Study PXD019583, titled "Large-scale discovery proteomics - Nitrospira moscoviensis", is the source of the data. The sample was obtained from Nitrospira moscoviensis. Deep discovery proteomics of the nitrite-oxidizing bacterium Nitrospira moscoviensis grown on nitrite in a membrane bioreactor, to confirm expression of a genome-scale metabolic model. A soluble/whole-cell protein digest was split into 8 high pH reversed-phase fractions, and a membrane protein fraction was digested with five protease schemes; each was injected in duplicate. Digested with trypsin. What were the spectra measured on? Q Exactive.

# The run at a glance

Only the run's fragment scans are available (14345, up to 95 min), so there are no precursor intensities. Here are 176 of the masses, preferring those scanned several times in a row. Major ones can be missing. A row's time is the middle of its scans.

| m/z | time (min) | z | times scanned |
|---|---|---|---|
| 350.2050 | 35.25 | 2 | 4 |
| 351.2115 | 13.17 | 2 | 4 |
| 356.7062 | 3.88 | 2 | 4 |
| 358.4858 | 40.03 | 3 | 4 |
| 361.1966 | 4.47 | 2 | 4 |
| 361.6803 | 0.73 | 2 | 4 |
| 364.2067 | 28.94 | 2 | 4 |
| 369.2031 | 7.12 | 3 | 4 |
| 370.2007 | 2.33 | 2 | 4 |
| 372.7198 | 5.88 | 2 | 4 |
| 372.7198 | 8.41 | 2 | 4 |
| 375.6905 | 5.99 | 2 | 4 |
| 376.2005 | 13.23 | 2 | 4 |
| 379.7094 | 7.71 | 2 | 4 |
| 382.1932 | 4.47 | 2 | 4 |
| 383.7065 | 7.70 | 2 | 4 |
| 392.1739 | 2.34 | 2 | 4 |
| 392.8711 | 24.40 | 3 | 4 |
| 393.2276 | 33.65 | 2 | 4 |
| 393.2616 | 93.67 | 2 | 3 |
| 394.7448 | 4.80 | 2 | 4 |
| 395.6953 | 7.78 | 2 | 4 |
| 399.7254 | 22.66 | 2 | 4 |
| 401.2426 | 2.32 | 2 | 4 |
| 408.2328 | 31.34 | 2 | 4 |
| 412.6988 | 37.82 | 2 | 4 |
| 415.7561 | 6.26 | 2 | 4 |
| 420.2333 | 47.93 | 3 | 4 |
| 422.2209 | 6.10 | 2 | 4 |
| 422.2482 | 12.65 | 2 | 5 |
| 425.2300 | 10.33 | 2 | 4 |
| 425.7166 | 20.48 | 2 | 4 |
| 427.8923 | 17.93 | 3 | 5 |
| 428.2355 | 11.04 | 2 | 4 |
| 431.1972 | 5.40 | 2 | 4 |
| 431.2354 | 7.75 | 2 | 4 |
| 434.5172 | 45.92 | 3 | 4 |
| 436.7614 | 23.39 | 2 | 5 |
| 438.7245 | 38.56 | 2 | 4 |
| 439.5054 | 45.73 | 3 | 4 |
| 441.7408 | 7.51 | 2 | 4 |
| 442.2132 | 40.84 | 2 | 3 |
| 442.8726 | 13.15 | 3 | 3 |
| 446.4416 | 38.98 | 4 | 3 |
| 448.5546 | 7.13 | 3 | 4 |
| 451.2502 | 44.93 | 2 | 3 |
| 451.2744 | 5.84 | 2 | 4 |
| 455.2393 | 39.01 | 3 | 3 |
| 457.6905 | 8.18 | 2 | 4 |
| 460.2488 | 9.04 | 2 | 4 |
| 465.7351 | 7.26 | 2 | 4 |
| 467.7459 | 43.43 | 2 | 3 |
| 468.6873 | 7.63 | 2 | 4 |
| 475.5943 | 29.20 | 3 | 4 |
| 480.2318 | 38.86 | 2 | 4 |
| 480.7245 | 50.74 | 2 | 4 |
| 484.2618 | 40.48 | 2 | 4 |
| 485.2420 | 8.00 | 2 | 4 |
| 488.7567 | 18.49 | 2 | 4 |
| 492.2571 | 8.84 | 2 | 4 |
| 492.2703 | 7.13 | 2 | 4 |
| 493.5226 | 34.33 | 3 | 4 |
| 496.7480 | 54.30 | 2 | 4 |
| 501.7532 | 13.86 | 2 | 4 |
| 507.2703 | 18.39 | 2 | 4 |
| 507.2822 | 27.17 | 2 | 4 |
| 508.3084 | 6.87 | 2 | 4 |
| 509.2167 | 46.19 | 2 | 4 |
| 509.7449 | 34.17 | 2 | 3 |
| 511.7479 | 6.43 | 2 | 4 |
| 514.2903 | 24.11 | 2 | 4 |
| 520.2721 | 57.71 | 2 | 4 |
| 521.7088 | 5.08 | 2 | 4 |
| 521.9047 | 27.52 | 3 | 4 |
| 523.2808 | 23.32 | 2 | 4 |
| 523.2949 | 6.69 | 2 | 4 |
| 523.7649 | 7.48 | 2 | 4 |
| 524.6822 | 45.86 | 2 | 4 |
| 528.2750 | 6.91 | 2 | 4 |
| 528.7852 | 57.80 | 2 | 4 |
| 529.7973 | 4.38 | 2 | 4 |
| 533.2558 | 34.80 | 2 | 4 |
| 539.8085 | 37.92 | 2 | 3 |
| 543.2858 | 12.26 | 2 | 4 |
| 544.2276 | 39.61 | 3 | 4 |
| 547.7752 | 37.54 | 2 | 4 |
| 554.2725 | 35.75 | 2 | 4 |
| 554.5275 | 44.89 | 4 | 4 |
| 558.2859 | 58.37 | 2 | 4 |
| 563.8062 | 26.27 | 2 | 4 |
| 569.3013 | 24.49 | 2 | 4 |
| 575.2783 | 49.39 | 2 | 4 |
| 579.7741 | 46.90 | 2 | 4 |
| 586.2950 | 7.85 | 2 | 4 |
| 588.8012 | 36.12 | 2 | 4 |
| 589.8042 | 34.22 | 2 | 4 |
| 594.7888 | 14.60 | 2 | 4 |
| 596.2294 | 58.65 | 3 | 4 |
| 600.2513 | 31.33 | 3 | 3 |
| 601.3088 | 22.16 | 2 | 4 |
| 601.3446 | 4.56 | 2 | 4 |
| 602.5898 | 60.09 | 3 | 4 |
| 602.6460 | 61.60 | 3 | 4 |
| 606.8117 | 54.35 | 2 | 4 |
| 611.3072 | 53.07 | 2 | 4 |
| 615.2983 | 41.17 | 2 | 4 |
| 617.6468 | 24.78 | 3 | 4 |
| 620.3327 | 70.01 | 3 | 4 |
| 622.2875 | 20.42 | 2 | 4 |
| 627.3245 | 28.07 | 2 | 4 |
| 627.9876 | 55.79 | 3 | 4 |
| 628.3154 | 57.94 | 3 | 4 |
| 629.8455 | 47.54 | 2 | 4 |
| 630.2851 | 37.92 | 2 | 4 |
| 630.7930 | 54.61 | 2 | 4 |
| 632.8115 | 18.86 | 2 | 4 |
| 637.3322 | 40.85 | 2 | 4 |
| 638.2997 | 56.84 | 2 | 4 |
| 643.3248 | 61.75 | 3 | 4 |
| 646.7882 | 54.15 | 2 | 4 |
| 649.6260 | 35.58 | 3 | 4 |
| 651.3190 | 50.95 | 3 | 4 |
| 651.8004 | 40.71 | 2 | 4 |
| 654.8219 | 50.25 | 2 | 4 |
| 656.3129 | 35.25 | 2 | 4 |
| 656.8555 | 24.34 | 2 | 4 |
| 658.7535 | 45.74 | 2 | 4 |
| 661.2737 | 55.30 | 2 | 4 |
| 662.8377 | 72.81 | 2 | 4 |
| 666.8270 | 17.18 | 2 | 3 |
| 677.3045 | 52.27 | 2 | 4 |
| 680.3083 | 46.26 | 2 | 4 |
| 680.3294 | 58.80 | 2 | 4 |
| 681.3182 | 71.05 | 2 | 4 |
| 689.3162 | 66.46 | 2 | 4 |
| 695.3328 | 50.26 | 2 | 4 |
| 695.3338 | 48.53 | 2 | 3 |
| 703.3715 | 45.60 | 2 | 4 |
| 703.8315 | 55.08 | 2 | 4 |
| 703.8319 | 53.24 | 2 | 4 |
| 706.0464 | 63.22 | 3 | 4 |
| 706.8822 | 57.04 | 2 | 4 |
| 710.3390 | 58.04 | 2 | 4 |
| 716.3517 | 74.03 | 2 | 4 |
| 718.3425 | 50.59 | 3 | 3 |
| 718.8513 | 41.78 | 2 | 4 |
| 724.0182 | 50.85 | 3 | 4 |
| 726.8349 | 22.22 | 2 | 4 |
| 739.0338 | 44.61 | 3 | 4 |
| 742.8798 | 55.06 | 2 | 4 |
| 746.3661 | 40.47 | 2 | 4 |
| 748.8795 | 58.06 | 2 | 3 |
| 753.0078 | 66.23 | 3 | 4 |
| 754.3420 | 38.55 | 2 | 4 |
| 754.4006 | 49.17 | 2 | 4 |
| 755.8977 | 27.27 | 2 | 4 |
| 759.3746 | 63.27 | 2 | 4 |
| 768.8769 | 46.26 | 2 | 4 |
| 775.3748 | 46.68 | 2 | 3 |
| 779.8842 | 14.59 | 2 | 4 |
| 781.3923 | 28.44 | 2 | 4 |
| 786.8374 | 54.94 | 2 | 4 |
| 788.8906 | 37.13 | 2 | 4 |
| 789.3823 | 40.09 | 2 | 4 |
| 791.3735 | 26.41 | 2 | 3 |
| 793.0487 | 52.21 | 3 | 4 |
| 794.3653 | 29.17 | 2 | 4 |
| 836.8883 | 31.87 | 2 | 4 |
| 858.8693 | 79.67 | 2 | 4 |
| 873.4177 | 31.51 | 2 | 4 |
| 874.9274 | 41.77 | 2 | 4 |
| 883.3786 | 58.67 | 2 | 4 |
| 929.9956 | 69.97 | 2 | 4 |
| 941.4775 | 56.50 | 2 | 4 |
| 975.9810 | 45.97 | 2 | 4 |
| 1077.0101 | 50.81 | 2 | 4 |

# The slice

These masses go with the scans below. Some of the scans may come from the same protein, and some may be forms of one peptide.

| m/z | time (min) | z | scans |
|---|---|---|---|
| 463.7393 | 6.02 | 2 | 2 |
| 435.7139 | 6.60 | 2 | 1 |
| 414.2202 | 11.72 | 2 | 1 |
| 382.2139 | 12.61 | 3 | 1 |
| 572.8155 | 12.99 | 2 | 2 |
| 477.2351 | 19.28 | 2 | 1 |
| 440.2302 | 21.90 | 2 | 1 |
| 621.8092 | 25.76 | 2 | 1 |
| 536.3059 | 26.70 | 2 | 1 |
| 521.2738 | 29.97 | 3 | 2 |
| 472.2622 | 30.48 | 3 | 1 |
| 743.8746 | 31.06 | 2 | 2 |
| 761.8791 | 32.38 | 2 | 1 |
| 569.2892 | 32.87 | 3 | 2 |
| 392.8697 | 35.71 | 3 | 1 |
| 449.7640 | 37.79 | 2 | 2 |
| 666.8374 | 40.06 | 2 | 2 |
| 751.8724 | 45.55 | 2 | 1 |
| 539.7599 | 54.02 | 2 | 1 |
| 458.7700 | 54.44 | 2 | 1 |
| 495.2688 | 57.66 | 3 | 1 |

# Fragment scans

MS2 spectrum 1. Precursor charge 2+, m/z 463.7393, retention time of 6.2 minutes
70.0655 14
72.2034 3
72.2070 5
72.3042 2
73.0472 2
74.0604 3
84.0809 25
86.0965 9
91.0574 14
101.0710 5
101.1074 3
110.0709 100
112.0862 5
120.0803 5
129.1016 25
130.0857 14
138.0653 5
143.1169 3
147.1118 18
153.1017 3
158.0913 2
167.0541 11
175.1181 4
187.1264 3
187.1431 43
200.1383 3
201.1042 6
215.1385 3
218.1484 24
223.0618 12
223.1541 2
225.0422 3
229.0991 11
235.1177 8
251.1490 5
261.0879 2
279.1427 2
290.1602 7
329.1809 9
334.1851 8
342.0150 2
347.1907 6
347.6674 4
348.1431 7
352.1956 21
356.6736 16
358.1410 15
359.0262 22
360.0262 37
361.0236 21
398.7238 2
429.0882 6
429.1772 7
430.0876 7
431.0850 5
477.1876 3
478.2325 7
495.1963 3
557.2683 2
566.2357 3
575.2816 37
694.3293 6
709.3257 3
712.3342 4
Plausible peptides:
1. TLHPMEAK (0.99)
Protein: Tyrosine--tRNA ligase (tyrS, A0A0K2GCB0)
Interpreted peaks:
m/z 70.0655: P immonium
m/z 74.0604: a1
m/z 84.0809: K-NH3 immonium
m/z 86.0965: L/I immonium
m/z 101.1074: K immonium
m/z 110.0709: H immonium
m/z 129.1016: y1-H2O
m/z 130.0857: y1-NH3
m/z 147.1118: y1
m/z 187.1431: a2
m/z 200.1383: y2-H2O
m/z 201.1042: PM-CO internal
m/z 215.1385: b2
m/z 218.1484: y2
m/z 223.1541: LH-CO internal
m/z 229.0991: PM internal
m/z 235.1177: HP internal
m/z 251.1490: LH internal
m/z 261.0879: ME internal
m/z 279.1427: y5-H2O^2
m/z 329.1809: y3-H2O
m/z 334.1851: b3-H2O
m/z 347.1907: y3
m/z 347.6674: y6-H2O^2
m/z 352.1956: b3
m/z 356.6736: y6^2
m/z 358.1410: PME internal
m/z 429.1772: PMEA internal
m/z 478.2325: y4
m/z 495.1963: HPME internal
m/z 557.2683: y5-H2O
m/z 575.2816: y5
m/z 694.3293: y6-H2O
m/z 709.3257: b6
m/z 712.3342: y6

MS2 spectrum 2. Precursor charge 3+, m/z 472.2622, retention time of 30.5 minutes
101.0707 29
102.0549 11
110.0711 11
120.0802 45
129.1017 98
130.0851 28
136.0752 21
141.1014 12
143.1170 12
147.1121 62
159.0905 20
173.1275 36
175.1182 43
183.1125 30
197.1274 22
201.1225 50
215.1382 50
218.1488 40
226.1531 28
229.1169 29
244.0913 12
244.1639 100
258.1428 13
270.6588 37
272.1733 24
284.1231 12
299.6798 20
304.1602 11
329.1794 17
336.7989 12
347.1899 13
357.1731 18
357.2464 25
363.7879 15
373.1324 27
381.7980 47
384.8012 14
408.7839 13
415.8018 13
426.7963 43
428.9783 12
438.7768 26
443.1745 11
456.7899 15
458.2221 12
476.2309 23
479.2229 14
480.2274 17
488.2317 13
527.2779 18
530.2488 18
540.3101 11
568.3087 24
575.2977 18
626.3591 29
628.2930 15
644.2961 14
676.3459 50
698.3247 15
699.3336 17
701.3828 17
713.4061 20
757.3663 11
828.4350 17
Plausible peptides:
1. GVDVRVLTDRER (0.65)
Protein: phospholipase D (NITMOv2_2394, A0A0K2GD67), if the peptide is right
Interpreted peaks:
m/z 102.0549: E immonium
m/z 129.1017: a2
m/z 175.1182: y1
m/z 304.1602: y2
m/z 626.3591: b6

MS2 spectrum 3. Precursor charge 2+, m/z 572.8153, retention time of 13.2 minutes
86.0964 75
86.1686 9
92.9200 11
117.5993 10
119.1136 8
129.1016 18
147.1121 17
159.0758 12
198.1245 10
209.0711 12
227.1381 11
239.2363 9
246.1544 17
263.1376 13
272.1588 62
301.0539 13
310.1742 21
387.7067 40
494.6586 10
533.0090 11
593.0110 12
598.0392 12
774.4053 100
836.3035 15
Plausible peptides:
1. TGLVPSKSEAR (0.90)
Protein: Tyrosine--tRNA ligase (tyrS, A0A0K2GCB0)
Interpreted peaks:
m/z 86.0964: L/I immonium
m/z 159.0758: b2
m/z 246.1544: y2
m/z 272.1588: b3
m/z 387.7067: y7^2
m/z 774.4053: y7

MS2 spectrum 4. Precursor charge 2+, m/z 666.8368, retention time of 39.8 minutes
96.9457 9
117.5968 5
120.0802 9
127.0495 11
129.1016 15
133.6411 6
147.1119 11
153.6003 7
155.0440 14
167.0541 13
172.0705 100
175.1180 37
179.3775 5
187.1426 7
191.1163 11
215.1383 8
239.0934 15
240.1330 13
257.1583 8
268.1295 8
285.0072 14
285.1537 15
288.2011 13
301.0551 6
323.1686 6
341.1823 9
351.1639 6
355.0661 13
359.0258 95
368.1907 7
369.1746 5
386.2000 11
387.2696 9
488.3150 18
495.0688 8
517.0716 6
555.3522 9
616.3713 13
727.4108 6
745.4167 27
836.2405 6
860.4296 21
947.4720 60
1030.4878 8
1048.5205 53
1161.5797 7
Plausible peptides:
1. GNLTSDEQTVLR (0.99)
Protein: DUF1844 domain-containing protein (NITMOv2_1111, A0A0K2GAC3)
Interpreted peaks:
m/z 155.0440: b2-NH3
m/z 172.0705: b2
m/z 175.1180: y1
m/z 187.1426: LT-CO internal
m/z 215.1383: LT internal
m/z 257.1583: a3
m/z 268.1295: b3-NH3
m/z 285.1537: b3
m/z 288.2011: y2
m/z 368.1907: b4-H2O
m/z 369.1746: b4-NH3
m/z 386.2000: b4
m/z 387.2696: y3
m/z 488.3150: y4
m/z 616.3713: y5
m/z 727.4108: y6-H2O
m/z 745.4167: y6
m/z 947.4720: y8
m/z 1048.5205: y9

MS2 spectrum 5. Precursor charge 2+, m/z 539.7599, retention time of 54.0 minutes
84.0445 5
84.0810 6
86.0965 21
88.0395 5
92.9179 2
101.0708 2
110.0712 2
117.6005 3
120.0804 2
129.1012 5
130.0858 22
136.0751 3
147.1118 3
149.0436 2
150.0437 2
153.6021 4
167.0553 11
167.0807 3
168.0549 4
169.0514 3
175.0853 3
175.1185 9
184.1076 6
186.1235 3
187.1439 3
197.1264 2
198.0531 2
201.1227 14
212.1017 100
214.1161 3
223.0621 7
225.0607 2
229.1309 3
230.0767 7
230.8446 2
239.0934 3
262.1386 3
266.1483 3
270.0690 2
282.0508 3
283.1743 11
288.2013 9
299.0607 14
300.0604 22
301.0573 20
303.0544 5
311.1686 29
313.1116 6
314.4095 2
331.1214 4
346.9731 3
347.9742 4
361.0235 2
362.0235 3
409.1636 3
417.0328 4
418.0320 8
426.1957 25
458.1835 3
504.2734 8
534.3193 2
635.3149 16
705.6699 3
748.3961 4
Plausible peptides:
1. DNTLMSELR (0.99)
Protein: Porin (NITMOv2_4763, A0A0K2GKH6)
Interpreted peaks:
m/z 84.0445: E-H2O immonium
m/z 86.0965: L/I immonium
m/z 88.0395: a1
m/z 175.1185: y1
m/z 230.0767: b2
m/z 288.2013: y2
m/z 313.1116: b3-H2O
m/z 331.1214: b3
m/z 426.1957: b4-H2O
m/z 504.2734: y4
m/z 635.3149: y5
m/z 748.3961: y6

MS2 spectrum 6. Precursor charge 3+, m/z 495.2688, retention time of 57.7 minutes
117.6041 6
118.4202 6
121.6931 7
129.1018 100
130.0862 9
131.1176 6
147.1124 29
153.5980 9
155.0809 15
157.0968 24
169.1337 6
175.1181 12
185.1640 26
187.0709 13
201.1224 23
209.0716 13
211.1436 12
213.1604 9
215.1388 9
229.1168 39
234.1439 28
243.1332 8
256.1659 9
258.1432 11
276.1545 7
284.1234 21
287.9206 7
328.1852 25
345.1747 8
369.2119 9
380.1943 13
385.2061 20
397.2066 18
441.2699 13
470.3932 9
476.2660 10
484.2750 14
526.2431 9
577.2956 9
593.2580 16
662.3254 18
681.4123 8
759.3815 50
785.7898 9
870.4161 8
Plausible peptides:
1. GVVEVIQPGELESK (0.99)
Protein: Tyrosine--tRNA ligase (tyrS, A0A0K2GCB0)
Interpreted peaks:
m/z 129.1018: a2
m/z 130.0862: y1-NH3
m/z 147.1124: y1
m/z 155.0809: PG internal
m/z 157.0968: b2
m/z 185.1640: VI-CO internal
m/z 187.0709: GE internal
m/z 201.1224: VE-CO internal
m/z 213.1604: VI internal
m/z 215.1388: EL-CO internal
m/z 229.1168: VE internal
m/z 234.1439: y2
m/z 243.1332: EL internal
m/z 256.1659: b3
m/z 284.1234: PGE internal
m/z 328.1852: VVE internal
m/z 345.1747: y3-H2O
m/z 380.1943: y7^2
m/z 385.2061: b4
m/z 397.2066: PGEL internal
m/z 441.2699: VEVI internal
m/z 476.2660: y4
m/z 484.2750: b5
m/z 662.3254: y6
m/z 759.3815: y7
m/z 870.4161: y8-NH3

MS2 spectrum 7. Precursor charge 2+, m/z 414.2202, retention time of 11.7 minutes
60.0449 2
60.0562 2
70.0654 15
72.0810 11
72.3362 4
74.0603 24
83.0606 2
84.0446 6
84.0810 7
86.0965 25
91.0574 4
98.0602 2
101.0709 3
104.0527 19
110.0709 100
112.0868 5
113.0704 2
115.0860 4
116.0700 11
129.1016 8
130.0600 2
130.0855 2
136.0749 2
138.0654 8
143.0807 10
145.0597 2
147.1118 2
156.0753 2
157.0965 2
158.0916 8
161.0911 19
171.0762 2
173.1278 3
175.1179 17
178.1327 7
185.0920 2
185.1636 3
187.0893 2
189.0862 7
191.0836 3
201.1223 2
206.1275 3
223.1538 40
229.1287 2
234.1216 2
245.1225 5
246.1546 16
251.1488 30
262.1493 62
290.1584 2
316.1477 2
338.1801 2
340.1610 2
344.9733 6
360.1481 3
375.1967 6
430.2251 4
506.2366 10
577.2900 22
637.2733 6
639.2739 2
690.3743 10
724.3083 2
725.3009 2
Plausible peptides:
1. HLSLDSR (0.98)
Protein: UDP-N-acetylmuramoyl-tripeptide--D-alanyl-D-alanine ligase (murF, A0A0K2G873)
Interpreted peaks:
m/z 60.0449: S immonium
m/z 86.0965: L/I immonium
m/z 110.0709: H immonium
m/z 112.0868: R-NH3 immonium
m/z 158.0916: y1-NH3
m/z 173.1278: LS-CO internal
m/z 175.1179: y1
m/z 201.1223: LS internal
m/z 223.1538: a2
m/z 245.1225: y2-NH3
m/z 251.1488: b2
m/z 262.1493: y2
m/z 316.1477: SLD internal
m/z 338.1801: b3
m/z 360.1481: y3-NH3
m/z 577.2900: y5
m/z 690.3743: y6
Apparently also in the isolation window: TSMMEAR (2+, m/z 413.18): b2 189.0862, y2 246.1546, y3 375.1967, y4 506.2366, y5 637.2733, y6 724.3083

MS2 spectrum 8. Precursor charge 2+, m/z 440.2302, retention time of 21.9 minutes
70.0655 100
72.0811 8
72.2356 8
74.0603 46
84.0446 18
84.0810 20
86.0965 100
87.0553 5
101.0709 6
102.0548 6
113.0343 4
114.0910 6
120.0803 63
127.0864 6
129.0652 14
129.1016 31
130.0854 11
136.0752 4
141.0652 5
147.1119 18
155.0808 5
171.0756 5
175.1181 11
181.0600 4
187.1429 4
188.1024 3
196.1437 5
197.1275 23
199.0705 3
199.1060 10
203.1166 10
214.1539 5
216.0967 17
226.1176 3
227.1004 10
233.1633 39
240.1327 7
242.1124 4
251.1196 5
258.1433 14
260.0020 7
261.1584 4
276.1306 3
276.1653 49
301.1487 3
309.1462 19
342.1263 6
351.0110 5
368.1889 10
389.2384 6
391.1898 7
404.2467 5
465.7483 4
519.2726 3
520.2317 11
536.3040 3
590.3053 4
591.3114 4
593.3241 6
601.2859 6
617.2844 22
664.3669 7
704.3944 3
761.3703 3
Plausible peptides:
1. TNAGFLEK (0.99)
Protein: Csm6 6H domain-containing protein (NITMOv2_4618, A0A0K2GJ71)
Interpreted peaks:
m/z 74.0603: a1
m/z 84.0446: E-H2O immonium
m/z 84.0810: K-NH3 immonium
m/z 86.0965: L/I immonium
m/z 87.0553: N immonium
m/z 102.0548: E immonium
m/z 120.0803: F immonium
m/z 129.1016: y1-H2O
m/z 130.0854: y1-NH3
m/z 147.1119: y1
m/z 188.1024: a2
m/z 199.0705: b2-NH3
m/z 216.0967: b2
m/z 258.1433: y2-H2O
m/z 276.1306: AGF internal
m/z 389.2384: y3
m/z 519.2726: y4-NH3
m/z 536.3040: y4
m/z 593.3241: y5
m/z 664.3669: y6
m/z 761.3703: y7-NH3

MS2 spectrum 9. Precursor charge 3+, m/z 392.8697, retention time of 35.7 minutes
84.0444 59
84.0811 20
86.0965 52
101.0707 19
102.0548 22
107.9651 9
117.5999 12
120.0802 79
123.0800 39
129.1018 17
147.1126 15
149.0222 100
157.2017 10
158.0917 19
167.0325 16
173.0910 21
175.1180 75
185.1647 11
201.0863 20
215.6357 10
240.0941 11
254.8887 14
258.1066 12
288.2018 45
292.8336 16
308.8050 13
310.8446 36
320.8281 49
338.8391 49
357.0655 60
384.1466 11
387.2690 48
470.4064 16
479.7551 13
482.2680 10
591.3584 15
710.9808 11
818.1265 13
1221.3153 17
Plausible peptides:
1. AEQEQGFVIR (0.99)
Protein: DUF1844 domain-containing protein (NITMOv2_1111, A0A0K2GAC3)
Interpreted peaks:
m/z 84.0444: E-H2O immonium
m/z 86.0965: L/I immonium
m/z 101.0707: Q immonium
m/z 102.0548: E immonium
m/z 120.0802: F immonium
m/z 158.0917: y1-NH3
m/z 173.0910: a2
m/z 175.1180: y1
m/z 201.0863: b2
m/z 288.2018: y2
m/z 387.2690: y3
m/z 479.7551: y8-H2O^2
m/z 591.3584: y5

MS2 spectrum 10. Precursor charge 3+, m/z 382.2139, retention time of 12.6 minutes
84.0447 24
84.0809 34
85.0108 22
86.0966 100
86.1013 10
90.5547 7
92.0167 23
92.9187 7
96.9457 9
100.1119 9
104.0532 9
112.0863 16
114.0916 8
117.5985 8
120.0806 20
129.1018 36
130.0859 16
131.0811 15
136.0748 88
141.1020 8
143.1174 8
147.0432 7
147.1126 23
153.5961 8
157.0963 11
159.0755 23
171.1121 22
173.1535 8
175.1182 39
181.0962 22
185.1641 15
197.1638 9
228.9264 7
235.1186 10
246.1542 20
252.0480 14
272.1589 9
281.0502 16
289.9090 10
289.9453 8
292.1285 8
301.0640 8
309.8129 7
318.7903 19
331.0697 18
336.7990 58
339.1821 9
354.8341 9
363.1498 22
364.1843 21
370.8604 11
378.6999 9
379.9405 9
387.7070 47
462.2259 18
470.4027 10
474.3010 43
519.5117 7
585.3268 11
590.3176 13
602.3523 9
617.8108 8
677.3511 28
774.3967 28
The same neutral mass as scan 3, in a different charge state. Recurring here: that scan's b2, b3, y2, y7 and y7^2.
Plausible peptides:
1. TGLVPSKSEAR (0.99)
Protein: Tyrosine--tRNA ligase (tyrS, A0A0K2GCB0)
Interpreted peaks:
m/z 84.0447: E-H2O immonium
m/z 84.0809: K-NH3 immonium
m/z 86.0966: L/I immonium
m/z 112.0863: R-NH3 immonium
m/z 131.0811: a2
m/z 159.0755: b2
m/z 175.1182: y1
m/z 246.1542: y2
m/z 272.1589: b3
m/z 339.1821: y6^2
m/z 378.6999: y7-H2O^2
m/z 387.7070: y7^2
m/z 462.2259: y4
m/z 590.3176: y5
m/z 677.3511: y6
m/z 774.3967: y7

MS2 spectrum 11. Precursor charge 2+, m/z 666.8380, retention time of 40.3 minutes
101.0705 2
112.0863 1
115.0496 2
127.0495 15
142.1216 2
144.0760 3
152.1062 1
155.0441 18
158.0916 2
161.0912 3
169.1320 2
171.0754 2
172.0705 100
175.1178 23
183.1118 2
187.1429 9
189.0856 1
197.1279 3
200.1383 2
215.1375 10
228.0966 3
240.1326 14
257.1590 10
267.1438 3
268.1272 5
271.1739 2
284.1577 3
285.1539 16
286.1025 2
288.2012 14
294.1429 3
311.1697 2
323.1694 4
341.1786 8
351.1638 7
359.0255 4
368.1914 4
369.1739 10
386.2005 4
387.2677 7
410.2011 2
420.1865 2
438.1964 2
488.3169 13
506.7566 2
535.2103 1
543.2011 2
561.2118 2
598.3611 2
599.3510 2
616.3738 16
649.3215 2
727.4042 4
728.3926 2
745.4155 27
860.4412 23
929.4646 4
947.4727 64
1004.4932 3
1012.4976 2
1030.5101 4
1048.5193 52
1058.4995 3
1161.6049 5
The same precursor as scan 4 and at about the same time. Shared peaks include that scan's y1, y2, y3, y4, y5, y6, y8 and y9.
Plausible peptides:
1. GNLTSDEQTVLR (0.99)
Protein: DUF1844 domain-containing protein (NITMOv2_1111, A0A0K2GAC3)
Interpreted peaks:
m/z 101.0705: Q immonium
m/z 112.0863: R-NH3 immonium
m/z 144.0760: a2
m/z 155.0441: b2-NH3
m/z 158.0916: y1-NH3
m/z 161.0912: TS-CO internal
m/z 171.0754: TS-H2O internal
m/z 172.0705: b2
m/z 175.1178: y1
m/z 187.1429: LT-CO internal
m/z 189.0856: TS internal
m/z 197.1279: LT-H2O internal
m/z 215.1375: LT internal
m/z 257.1590: a3
m/z 267.1438: b3-H2O
m/z 268.1272: b3-NH3
m/z 271.1739: y2-NH3
m/z 285.1539: b3
m/z 288.2012: y2
m/z 368.1914: b4-H2O
m/z 369.1739: b4-NH3
m/z 386.2005: b4
m/z 387.2677: y3
m/z 488.3169: y4
m/z 598.3611: y5-H2O
m/z 599.3510: y5-NH3
m/z 616.3738: y5
m/z 727.4042: y6-H2O
m/z 728.3926: y6-NH3
m/z 745.4155: y6
m/z 860.4412: y7
m/z 929.4646: y8-H2O
m/z 947.4727: y8
m/z 1030.5101: y9-H2O
m/z 1048.5193: y9
m/z 1161.6049: y10

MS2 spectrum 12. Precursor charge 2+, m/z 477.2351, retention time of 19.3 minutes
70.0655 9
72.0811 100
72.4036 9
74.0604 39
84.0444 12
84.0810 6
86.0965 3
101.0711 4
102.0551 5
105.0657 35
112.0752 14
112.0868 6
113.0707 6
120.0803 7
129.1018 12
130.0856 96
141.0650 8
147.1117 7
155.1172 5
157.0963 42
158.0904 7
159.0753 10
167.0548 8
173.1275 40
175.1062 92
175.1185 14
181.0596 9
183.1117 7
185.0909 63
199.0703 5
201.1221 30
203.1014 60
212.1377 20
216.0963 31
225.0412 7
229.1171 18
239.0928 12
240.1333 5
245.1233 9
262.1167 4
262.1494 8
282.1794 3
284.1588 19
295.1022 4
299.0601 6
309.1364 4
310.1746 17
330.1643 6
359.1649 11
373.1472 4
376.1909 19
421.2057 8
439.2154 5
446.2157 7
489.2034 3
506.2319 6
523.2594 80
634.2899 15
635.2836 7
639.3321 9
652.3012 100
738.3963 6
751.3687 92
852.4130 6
Plausible peptides:
1. TTVEFNSR (0.99)
Protein: Tyrosine--tRNA ligase (tyrS, A0A0K2GCB0)
Interpreted peaks:
m/z 72.0811: V immonium
m/z 74.0604: a1
m/z 84.0444: E-H2O immonium
m/z 102.0551: E immonium
m/z 112.0868: R-NH3 immonium
m/z 120.0803: F immonium
m/z 158.0904: y1-NH3
m/z 173.1275: TV-CO internal
m/z 175.1062: a2
m/z 175.1185: y1
m/z 183.1117: TV-H2O internal
m/z 185.0909: b2-H2O
m/z 201.1221: TV internal
m/z 203.1014: b2
m/z 229.1171: VE internal
m/z 245.1233: y2-NH3
m/z 262.1167: FN internal
m/z 262.1494: y2
m/z 284.1588: b3-H2O
m/z 330.1643: TVE internal
m/z 359.1649: y3-NH3
m/z 376.1909: y3
m/z 506.2319: y4-NH3
m/z 523.2594: y4
m/z 634.2899: y5-H2O
m/z 652.3012: y5
m/z 751.3687: y6
m/z 852.4130: y7

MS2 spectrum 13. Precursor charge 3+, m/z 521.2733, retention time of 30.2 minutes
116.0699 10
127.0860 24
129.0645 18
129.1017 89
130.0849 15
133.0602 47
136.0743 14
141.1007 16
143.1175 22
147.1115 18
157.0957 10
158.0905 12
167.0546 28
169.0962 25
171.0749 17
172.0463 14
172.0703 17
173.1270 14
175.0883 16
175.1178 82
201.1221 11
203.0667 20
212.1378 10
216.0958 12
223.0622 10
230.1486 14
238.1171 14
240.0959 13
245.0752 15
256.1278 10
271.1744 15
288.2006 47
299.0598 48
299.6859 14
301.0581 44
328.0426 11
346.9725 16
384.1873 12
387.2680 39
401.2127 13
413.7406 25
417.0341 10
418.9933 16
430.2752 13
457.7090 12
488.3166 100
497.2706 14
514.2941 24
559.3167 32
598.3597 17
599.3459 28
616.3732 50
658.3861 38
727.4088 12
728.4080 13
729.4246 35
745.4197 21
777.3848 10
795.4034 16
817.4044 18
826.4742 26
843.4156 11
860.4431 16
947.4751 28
Relative to scan 11, this peptide measures about 229.14 Da heavier. Recurring here: that scan's y1, y2, y3, y4, y5, y6, y7 and y8. Shifted by that mass: scan 11's b2 to 401.2127 (b4 here), b3 to 514.2941 (b5 here).
Plausible peptides:
1. TKGNLTSDEQTVLR (0.95)
Protein: DUF1844 domain-containing protein (NITMOv2_1111, A0A0K2GAC3)
Interpreted peaks:
m/z 158.0905: y1-NH3
m/z 172.0703: GN internal
m/z 173.1270: TV-CO internal
m/z 175.1178: y1
m/z 201.1221: TV internal
m/z 203.0667: SD internal
m/z 212.1378: b2-H2O
m/z 230.1486: b2
m/z 245.0752: DE internal
m/z 271.1744: y2-NH3
m/z 288.2006: y2
m/z 299.6859: y5-H2O^2
m/z 384.1873: b4-NH3
m/z 387.2680: y3
m/z 401.2127: b4
m/z 488.3166: y4
m/z 497.2706: b5-NH3
m/z 514.2941: b5
m/z 598.3597: y5-H2O
m/z 599.3459: y5-NH3
m/z 616.3732: y5
m/z 727.4088: y6-H2O
m/z 745.4197: y6
m/z 817.4044: b8
m/z 843.4156: y7-NH3
m/z 860.4431: y7
m/z 947.4751: y8

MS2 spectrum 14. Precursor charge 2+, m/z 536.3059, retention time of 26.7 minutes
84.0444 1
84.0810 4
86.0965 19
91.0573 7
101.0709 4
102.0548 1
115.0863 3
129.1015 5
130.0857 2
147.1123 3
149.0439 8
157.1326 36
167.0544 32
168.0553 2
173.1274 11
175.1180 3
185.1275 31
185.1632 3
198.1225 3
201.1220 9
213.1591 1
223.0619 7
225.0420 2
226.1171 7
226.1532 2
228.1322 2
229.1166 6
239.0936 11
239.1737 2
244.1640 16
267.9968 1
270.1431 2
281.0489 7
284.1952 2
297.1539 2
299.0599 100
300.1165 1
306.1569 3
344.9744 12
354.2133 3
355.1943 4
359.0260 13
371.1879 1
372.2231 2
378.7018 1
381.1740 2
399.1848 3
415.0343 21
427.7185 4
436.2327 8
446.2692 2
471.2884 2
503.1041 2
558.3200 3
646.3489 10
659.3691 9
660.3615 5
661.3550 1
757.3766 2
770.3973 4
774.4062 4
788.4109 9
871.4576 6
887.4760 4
Plausible peptides:
1. ALVETSVQPK (0.90)
Protein: Csm6 6H domain-containing protein (NITMOv2_4618, A0A0K2GJ71)
Interpreted peaks:
m/z 84.0444: E-H2O immonium
m/z 84.0810: K-NH3 immonium
m/z 86.0965: L/I immonium
m/z 101.0709: Q immonium
m/z 102.0548: E immonium
m/z 129.1015: y1-H2O
m/z 130.0857: y1-NH3
m/z 147.1123: y1
m/z 157.1326: a2
m/z 185.1275: b2
m/z 226.1532: y2-H2O
m/z 244.1640: y2
m/z 284.1952: b3
m/z 354.2133: y3-H2O
m/z 355.1943: y3-NH3
m/z 372.2231: y3
m/z 471.2884: y4
m/z 558.3200: y5
m/z 659.3691: y6
m/z 770.3973: y7-H2O
m/z 788.4109: y7
m/z 887.4760: y8

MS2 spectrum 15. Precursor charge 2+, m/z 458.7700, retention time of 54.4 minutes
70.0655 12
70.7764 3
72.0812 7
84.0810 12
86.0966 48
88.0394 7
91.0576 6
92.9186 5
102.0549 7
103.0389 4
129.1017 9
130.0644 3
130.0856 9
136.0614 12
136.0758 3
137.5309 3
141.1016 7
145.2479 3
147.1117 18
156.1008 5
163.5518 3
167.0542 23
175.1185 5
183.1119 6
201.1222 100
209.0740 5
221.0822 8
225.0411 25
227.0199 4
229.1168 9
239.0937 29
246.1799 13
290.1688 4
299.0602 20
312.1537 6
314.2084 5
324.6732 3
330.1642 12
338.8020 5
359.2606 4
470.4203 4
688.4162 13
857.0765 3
Plausible peptides:
1. DIESIIVK (0.95)
Protein: Cation efflux system protein CzcA (czcA, A0A0K2GHG2)
Interpreted peaks:
m/z 72.0812: V immonium
m/z 84.0810: K-NH3 immonium
m/z 86.0966: L/I immonium
m/z 88.0394: a1
m/z 102.0549: E immonium
m/z 129.1017: y1-H2O
m/z 130.0856: y1-NH3
m/z 147.1117: y1
m/z 201.1222: a2
m/z 229.1168: b2
m/z 246.1799: y2
m/z 330.1642: a3
m/z 359.2606: y3
m/z 688.4162: y6

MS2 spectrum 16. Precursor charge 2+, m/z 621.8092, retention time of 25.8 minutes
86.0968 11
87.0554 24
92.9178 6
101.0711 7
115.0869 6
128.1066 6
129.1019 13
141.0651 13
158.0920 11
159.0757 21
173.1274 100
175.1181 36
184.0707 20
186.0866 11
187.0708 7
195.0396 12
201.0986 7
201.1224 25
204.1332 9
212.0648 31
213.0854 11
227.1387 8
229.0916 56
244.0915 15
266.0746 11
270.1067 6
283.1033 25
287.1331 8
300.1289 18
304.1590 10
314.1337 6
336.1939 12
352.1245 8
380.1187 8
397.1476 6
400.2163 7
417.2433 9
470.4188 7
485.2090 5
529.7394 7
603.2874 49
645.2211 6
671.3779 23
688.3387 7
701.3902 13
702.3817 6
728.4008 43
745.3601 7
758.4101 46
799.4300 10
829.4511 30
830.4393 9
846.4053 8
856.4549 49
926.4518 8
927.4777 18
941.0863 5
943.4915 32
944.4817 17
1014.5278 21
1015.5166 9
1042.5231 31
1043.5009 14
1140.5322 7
Plausible peptides:
1. NNANAGGNILER (0.99)
Protein: Cation efflux system protein CzcA (czcA, A0A0K2GHG2)
Interpreted peaks:
m/z 86.0968: L/I immonium
m/z 87.0554: a1
m/z 158.0920: y1-NH3
m/z 175.1181: y1
m/z 186.0866: AGG internal
m/z 201.0986: a2
m/z 212.0648: b2-NH3
m/z 229.0916: b2
m/z 283.1033: b3-NH3
m/z 287.1331: y2-NH3
m/z 300.1289: b3
m/z 304.1590: y2
m/z 397.1476: b4-NH3
m/z 400.2163: y3-NH3
m/z 417.2433: y3
m/z 485.2090: b5
m/z 701.3902: y6
m/z 758.4101: y7
m/z 829.4511: y8
m/z 943.4915: y9
m/z 1014.5278: y10

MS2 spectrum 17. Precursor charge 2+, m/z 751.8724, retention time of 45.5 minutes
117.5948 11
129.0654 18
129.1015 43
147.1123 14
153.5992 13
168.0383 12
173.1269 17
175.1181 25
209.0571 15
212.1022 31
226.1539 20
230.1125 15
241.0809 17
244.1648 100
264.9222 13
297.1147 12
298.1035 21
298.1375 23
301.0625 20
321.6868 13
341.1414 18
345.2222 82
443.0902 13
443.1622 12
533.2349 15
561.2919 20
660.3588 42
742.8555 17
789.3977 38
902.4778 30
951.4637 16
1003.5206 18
Plausible peptides:
1. QEGANTLEVTDGIR (0.90)
Protein: RND-type permease AcrB (acrB, A0A0K2GAM3)
Interpreted peaks:
m/z 175.1181: y1
m/z 230.1125: a2
m/z 241.0809: b2-NH3
m/z 297.1147: b3-H2O
m/z 298.1035: b3-NH3
m/z 345.2222: y3
m/z 561.2919: y5
m/z 660.3588: y6
m/z 742.8555: precursor-H2O^2
m/z 789.3977: y7
m/z 902.4778: y8
m/z 1003.5206: y9

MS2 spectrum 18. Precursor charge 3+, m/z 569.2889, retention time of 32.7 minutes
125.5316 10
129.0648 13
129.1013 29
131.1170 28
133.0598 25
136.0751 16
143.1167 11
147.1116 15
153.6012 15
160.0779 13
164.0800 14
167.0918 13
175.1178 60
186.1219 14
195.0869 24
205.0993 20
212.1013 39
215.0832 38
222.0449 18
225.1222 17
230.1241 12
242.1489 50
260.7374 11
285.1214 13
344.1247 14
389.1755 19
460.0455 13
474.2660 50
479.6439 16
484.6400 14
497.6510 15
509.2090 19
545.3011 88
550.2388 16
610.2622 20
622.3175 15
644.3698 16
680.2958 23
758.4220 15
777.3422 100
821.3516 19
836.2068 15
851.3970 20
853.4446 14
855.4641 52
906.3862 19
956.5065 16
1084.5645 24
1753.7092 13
Plausible peptides:
1. LQADGHGATPNVAAVER (0.99)
Protein: DNA repair protein RecN (recN, A0A0K2GA97)
Interpreted peaks:
m/z 175.1178: y1
m/z 225.1222: b2-NH3
m/z 242.1489: b2
m/z 474.2660: y4
m/z 545.3011: y5
m/z 644.3698: y6
m/z 851.3970: b9
m/z 855.4641: y8
m/z 956.5065: y9
m/z 1084.5645: y11

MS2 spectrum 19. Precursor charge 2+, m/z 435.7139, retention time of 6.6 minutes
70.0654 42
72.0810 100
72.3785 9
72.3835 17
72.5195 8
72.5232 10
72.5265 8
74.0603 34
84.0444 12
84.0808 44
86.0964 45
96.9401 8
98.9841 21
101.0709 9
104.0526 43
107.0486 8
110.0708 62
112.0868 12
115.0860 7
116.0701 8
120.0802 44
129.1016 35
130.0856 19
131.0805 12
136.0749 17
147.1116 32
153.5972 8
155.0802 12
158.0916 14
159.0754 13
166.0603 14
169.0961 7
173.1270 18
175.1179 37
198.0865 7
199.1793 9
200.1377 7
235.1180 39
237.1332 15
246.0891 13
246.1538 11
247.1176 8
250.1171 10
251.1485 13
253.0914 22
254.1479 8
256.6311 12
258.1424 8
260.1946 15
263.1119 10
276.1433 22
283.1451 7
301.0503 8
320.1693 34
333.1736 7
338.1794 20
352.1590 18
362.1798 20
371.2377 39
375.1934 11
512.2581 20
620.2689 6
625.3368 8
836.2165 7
Plausible peptides:
1. MNLHEAR (0.98)
Protein: Uncharacterized protein (NITMOv2_2448, A0A0K2GD26)
Interpreted peaks:
m/z 84.0444: E-H2O immonium
m/z 86.0964: L/I immonium
m/z 104.0526: M immonium
m/z 110.0708: H immonium
m/z 112.0868: R-NH3 immonium
m/z 158.0916: y1-NH3
m/z 175.1179: y1
m/z 246.0891: b2
m/z 246.1538: y2
m/z 256.6311: y4^2
m/z 375.1934: y3
m/z 512.2581: y4
m/z 625.3368: y5

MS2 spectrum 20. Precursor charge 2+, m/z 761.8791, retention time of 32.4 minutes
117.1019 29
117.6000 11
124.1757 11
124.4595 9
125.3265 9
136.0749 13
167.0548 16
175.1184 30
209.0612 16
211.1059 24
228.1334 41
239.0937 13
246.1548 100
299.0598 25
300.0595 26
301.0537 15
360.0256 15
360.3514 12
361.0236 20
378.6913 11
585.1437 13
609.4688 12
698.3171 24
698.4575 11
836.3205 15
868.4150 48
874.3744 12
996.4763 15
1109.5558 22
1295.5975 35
Plausible peptides:
1. VQGELQGIEHADAR (0.99)
Protein: DNA repair protein RecN (recN, A0A0K2GA97)
Interpreted peaks:
m/z 175.1184: y1
m/z 211.1059: b2-NH3
m/z 228.1334: b2
m/z 246.1548: y2
m/z 698.3171: y6
m/z 868.4150: y8
m/z 996.4763: y9
m/z 1109.5558: y10

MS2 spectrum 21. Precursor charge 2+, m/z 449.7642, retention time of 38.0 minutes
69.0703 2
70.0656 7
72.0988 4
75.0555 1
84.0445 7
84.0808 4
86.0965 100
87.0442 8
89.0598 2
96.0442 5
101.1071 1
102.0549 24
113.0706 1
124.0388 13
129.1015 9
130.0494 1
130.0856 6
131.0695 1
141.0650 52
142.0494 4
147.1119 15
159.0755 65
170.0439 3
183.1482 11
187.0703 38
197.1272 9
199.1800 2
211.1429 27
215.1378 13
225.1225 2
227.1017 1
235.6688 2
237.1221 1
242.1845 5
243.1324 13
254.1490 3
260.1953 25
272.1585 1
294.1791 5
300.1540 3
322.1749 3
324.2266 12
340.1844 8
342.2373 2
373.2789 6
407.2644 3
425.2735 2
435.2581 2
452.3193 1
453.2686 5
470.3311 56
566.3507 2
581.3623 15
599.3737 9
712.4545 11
Plausible peptides:
1. GEIEPLLK (0.99)
Protein: Glutaredoxin (grxD, A0A0K2GHQ0)
Interpreted peaks:
m/z 70.0656: P immonium
m/z 84.0445: E-H2O immonium
m/z 84.0808: K-NH3 immonium
m/z 86.0965: L/I immonium
m/z 101.1071: K immonium
m/z 102.0549: E immonium
m/z 129.1015: y1-H2O
m/z 130.0856: y1-NH3
m/z 147.1119: y1
m/z 159.0755: a2
m/z 183.1482: PL-CO internal
m/z 187.0703: b2
m/z 211.1429: PL internal
m/z 215.1378: EI-CO internal
m/z 225.1225: EI-H2O internal
m/z 227.1017: EP internal
m/z 235.6688: y4^2
m/z 242.1845: y2-H2O
m/z 243.1324: EI internal
m/z 260.1953: y2
m/z 272.1585: a3
m/z 300.1540: b3
m/z 322.1749: IEP-H2O internal
m/z 324.2266: PLL internal
m/z 340.1844: IEP internal
m/z 373.2789: y3
m/z 452.3193: y4-H2O
m/z 453.2686: IEPL internal
m/z 470.3311: y4
m/z 581.3623: y5-H2O
m/z 599.3737: y5
m/z 712.4545: y6

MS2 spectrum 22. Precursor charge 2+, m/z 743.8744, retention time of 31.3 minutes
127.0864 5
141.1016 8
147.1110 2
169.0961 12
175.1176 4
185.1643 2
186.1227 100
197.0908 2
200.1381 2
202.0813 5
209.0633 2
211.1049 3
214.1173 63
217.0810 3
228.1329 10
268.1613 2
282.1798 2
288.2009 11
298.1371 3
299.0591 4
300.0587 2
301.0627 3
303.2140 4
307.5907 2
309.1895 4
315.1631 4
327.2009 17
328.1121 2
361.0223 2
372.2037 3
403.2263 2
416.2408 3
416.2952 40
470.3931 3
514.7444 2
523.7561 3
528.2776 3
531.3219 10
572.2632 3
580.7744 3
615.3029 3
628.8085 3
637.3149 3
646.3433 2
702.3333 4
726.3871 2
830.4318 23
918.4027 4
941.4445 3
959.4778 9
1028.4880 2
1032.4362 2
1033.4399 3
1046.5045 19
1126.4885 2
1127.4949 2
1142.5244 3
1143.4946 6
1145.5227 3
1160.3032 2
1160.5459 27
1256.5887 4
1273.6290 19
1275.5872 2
Plausible peptides:
1. NVLNSESPDDIRK (0.99)
Protein: Uncharacterized protein (NITMOv2_0369, A0A0K2G791)
Interpreted peaks:
m/z 147.1110: y1
m/z 186.1227: a2
m/z 197.0908: b2-NH3
m/z 200.1381: LN-CO internal
m/z 202.0813: NS internal
m/z 214.1173: b2
m/z 217.0810: SE internal
m/z 228.1329: LN internal
m/z 303.2140: y2
m/z 309.1895: b3-H2O
m/z 315.1631: LNS internal
m/z 327.2009: b3
m/z 328.1121: PDD internal
m/z 372.2037: y6^2
m/z 416.2952: y3
m/z 523.7561: y9^2
m/z 528.2776: b5
m/z 531.3219: y4
m/z 572.2632: y10-NH3^2
m/z 580.7744: y10^2
m/z 628.8085: y11-NH3^2
m/z 637.3149: y11^2
m/z 646.3433: y5
m/z 830.4318: y7
m/z 959.4778: y8
m/z 1028.4880: y9-H2O
m/z 1046.5045: y9
m/z 1160.5459: y10
m/z 1273.6290: y11

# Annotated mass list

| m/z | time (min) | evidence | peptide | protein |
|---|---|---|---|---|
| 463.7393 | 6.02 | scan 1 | TLHPMEAK | tyrS |
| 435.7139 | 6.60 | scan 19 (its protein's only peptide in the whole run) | MNLHEAR | Uncharacterized protein (A0A0K2GD26) (rests on one peptide) |
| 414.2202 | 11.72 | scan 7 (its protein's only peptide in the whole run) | HLSLDSR | murF (rests on one peptide) |
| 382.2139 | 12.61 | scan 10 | TGLVPSKSEAR | tyrS |
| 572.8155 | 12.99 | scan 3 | TGLVPSKSEAR | tyrS |
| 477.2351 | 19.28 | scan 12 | TTVEFNSR | tyrS |
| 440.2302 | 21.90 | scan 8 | TNAGFLEK | Csm6 6H domain-containing protein (A0A0K2GJ71) |
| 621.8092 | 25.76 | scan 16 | NNANAGGNILER | czcA |
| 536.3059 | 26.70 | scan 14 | ALVETSVQPK | Csm6 6H domain-containing protein (A0A0K2GJ71) |
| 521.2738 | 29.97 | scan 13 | TKGNLTSDEQTVLR | DUF1844 domain-containing protein (A0A0K2GAC3) |
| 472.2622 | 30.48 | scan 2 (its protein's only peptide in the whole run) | GVDVRVLTDRER (uncertain) | phospholipase D (A0A0K2GD67), if the peptide is right (rests on one peptide) |
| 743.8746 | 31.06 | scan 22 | NVLNSESPDDIRK | Uncharacterized protein (A0A0K2G791) |
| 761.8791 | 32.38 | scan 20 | VQGELQGIEHADAR | recN |
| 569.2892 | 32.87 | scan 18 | LQADGHGATPNVAAVER | recN |
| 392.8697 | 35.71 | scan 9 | AEQEQGFVIR | DUF1844 domain-containing protein (A0A0K2GAC3) |
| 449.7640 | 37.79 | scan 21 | GEIEPLLK | grxD |
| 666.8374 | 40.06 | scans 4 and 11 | GNLTSDEQTVLR | DUF1844 domain-containing protein (A0A0K2GAC3) |
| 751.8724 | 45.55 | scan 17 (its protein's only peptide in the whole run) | QEGANTLEVTDGIR | acrB (rests on one peptide) |
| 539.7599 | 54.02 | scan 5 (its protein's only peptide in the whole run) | DNTLMSELR | Porin (A0A0K2GKH6) (rests on one peptide) |
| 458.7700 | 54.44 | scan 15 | DIESIIVK | czcA |
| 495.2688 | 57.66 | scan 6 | GVVEVIQPGELESK | tyrS |

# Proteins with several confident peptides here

- Scans 1, 3, 6, 10 and 12: 4 peptides of Tyrosine--tRNA ligase (tyrS, A0A0K2GCB0). These scans cover residues 14-27, 121-128, 277-284 and 347-357 of its 403 residues.
- Scans 4, 9, 11 and 13: 3 peptides of DUF1844 domain-containing protein (NITMOv2_1111, A0A0K2GAC3). These scans cover residues 2-11 and 101-114 of its 131 residues.
- Scans 8 and 14: 2 peptides of Csm6 6H domain-containing protein (NITMOv2_4618, A0A0K2GJ71). These scans cover residues 43-52 and 247-254 of its 418 residues.
- Scans 15 and 16: 2 peptides of Cation efflux system protein CzcA (czcA, A0A0K2GHG2). These scans cover residues 221-232 and 250-257 of its 1044 residues.
- Scans 18 and 20: 2 peptides of DNA repair protein RecN (recN, A0A0K2GA97). These scans cover residues 236-252 and 330-343 of its 559 residues.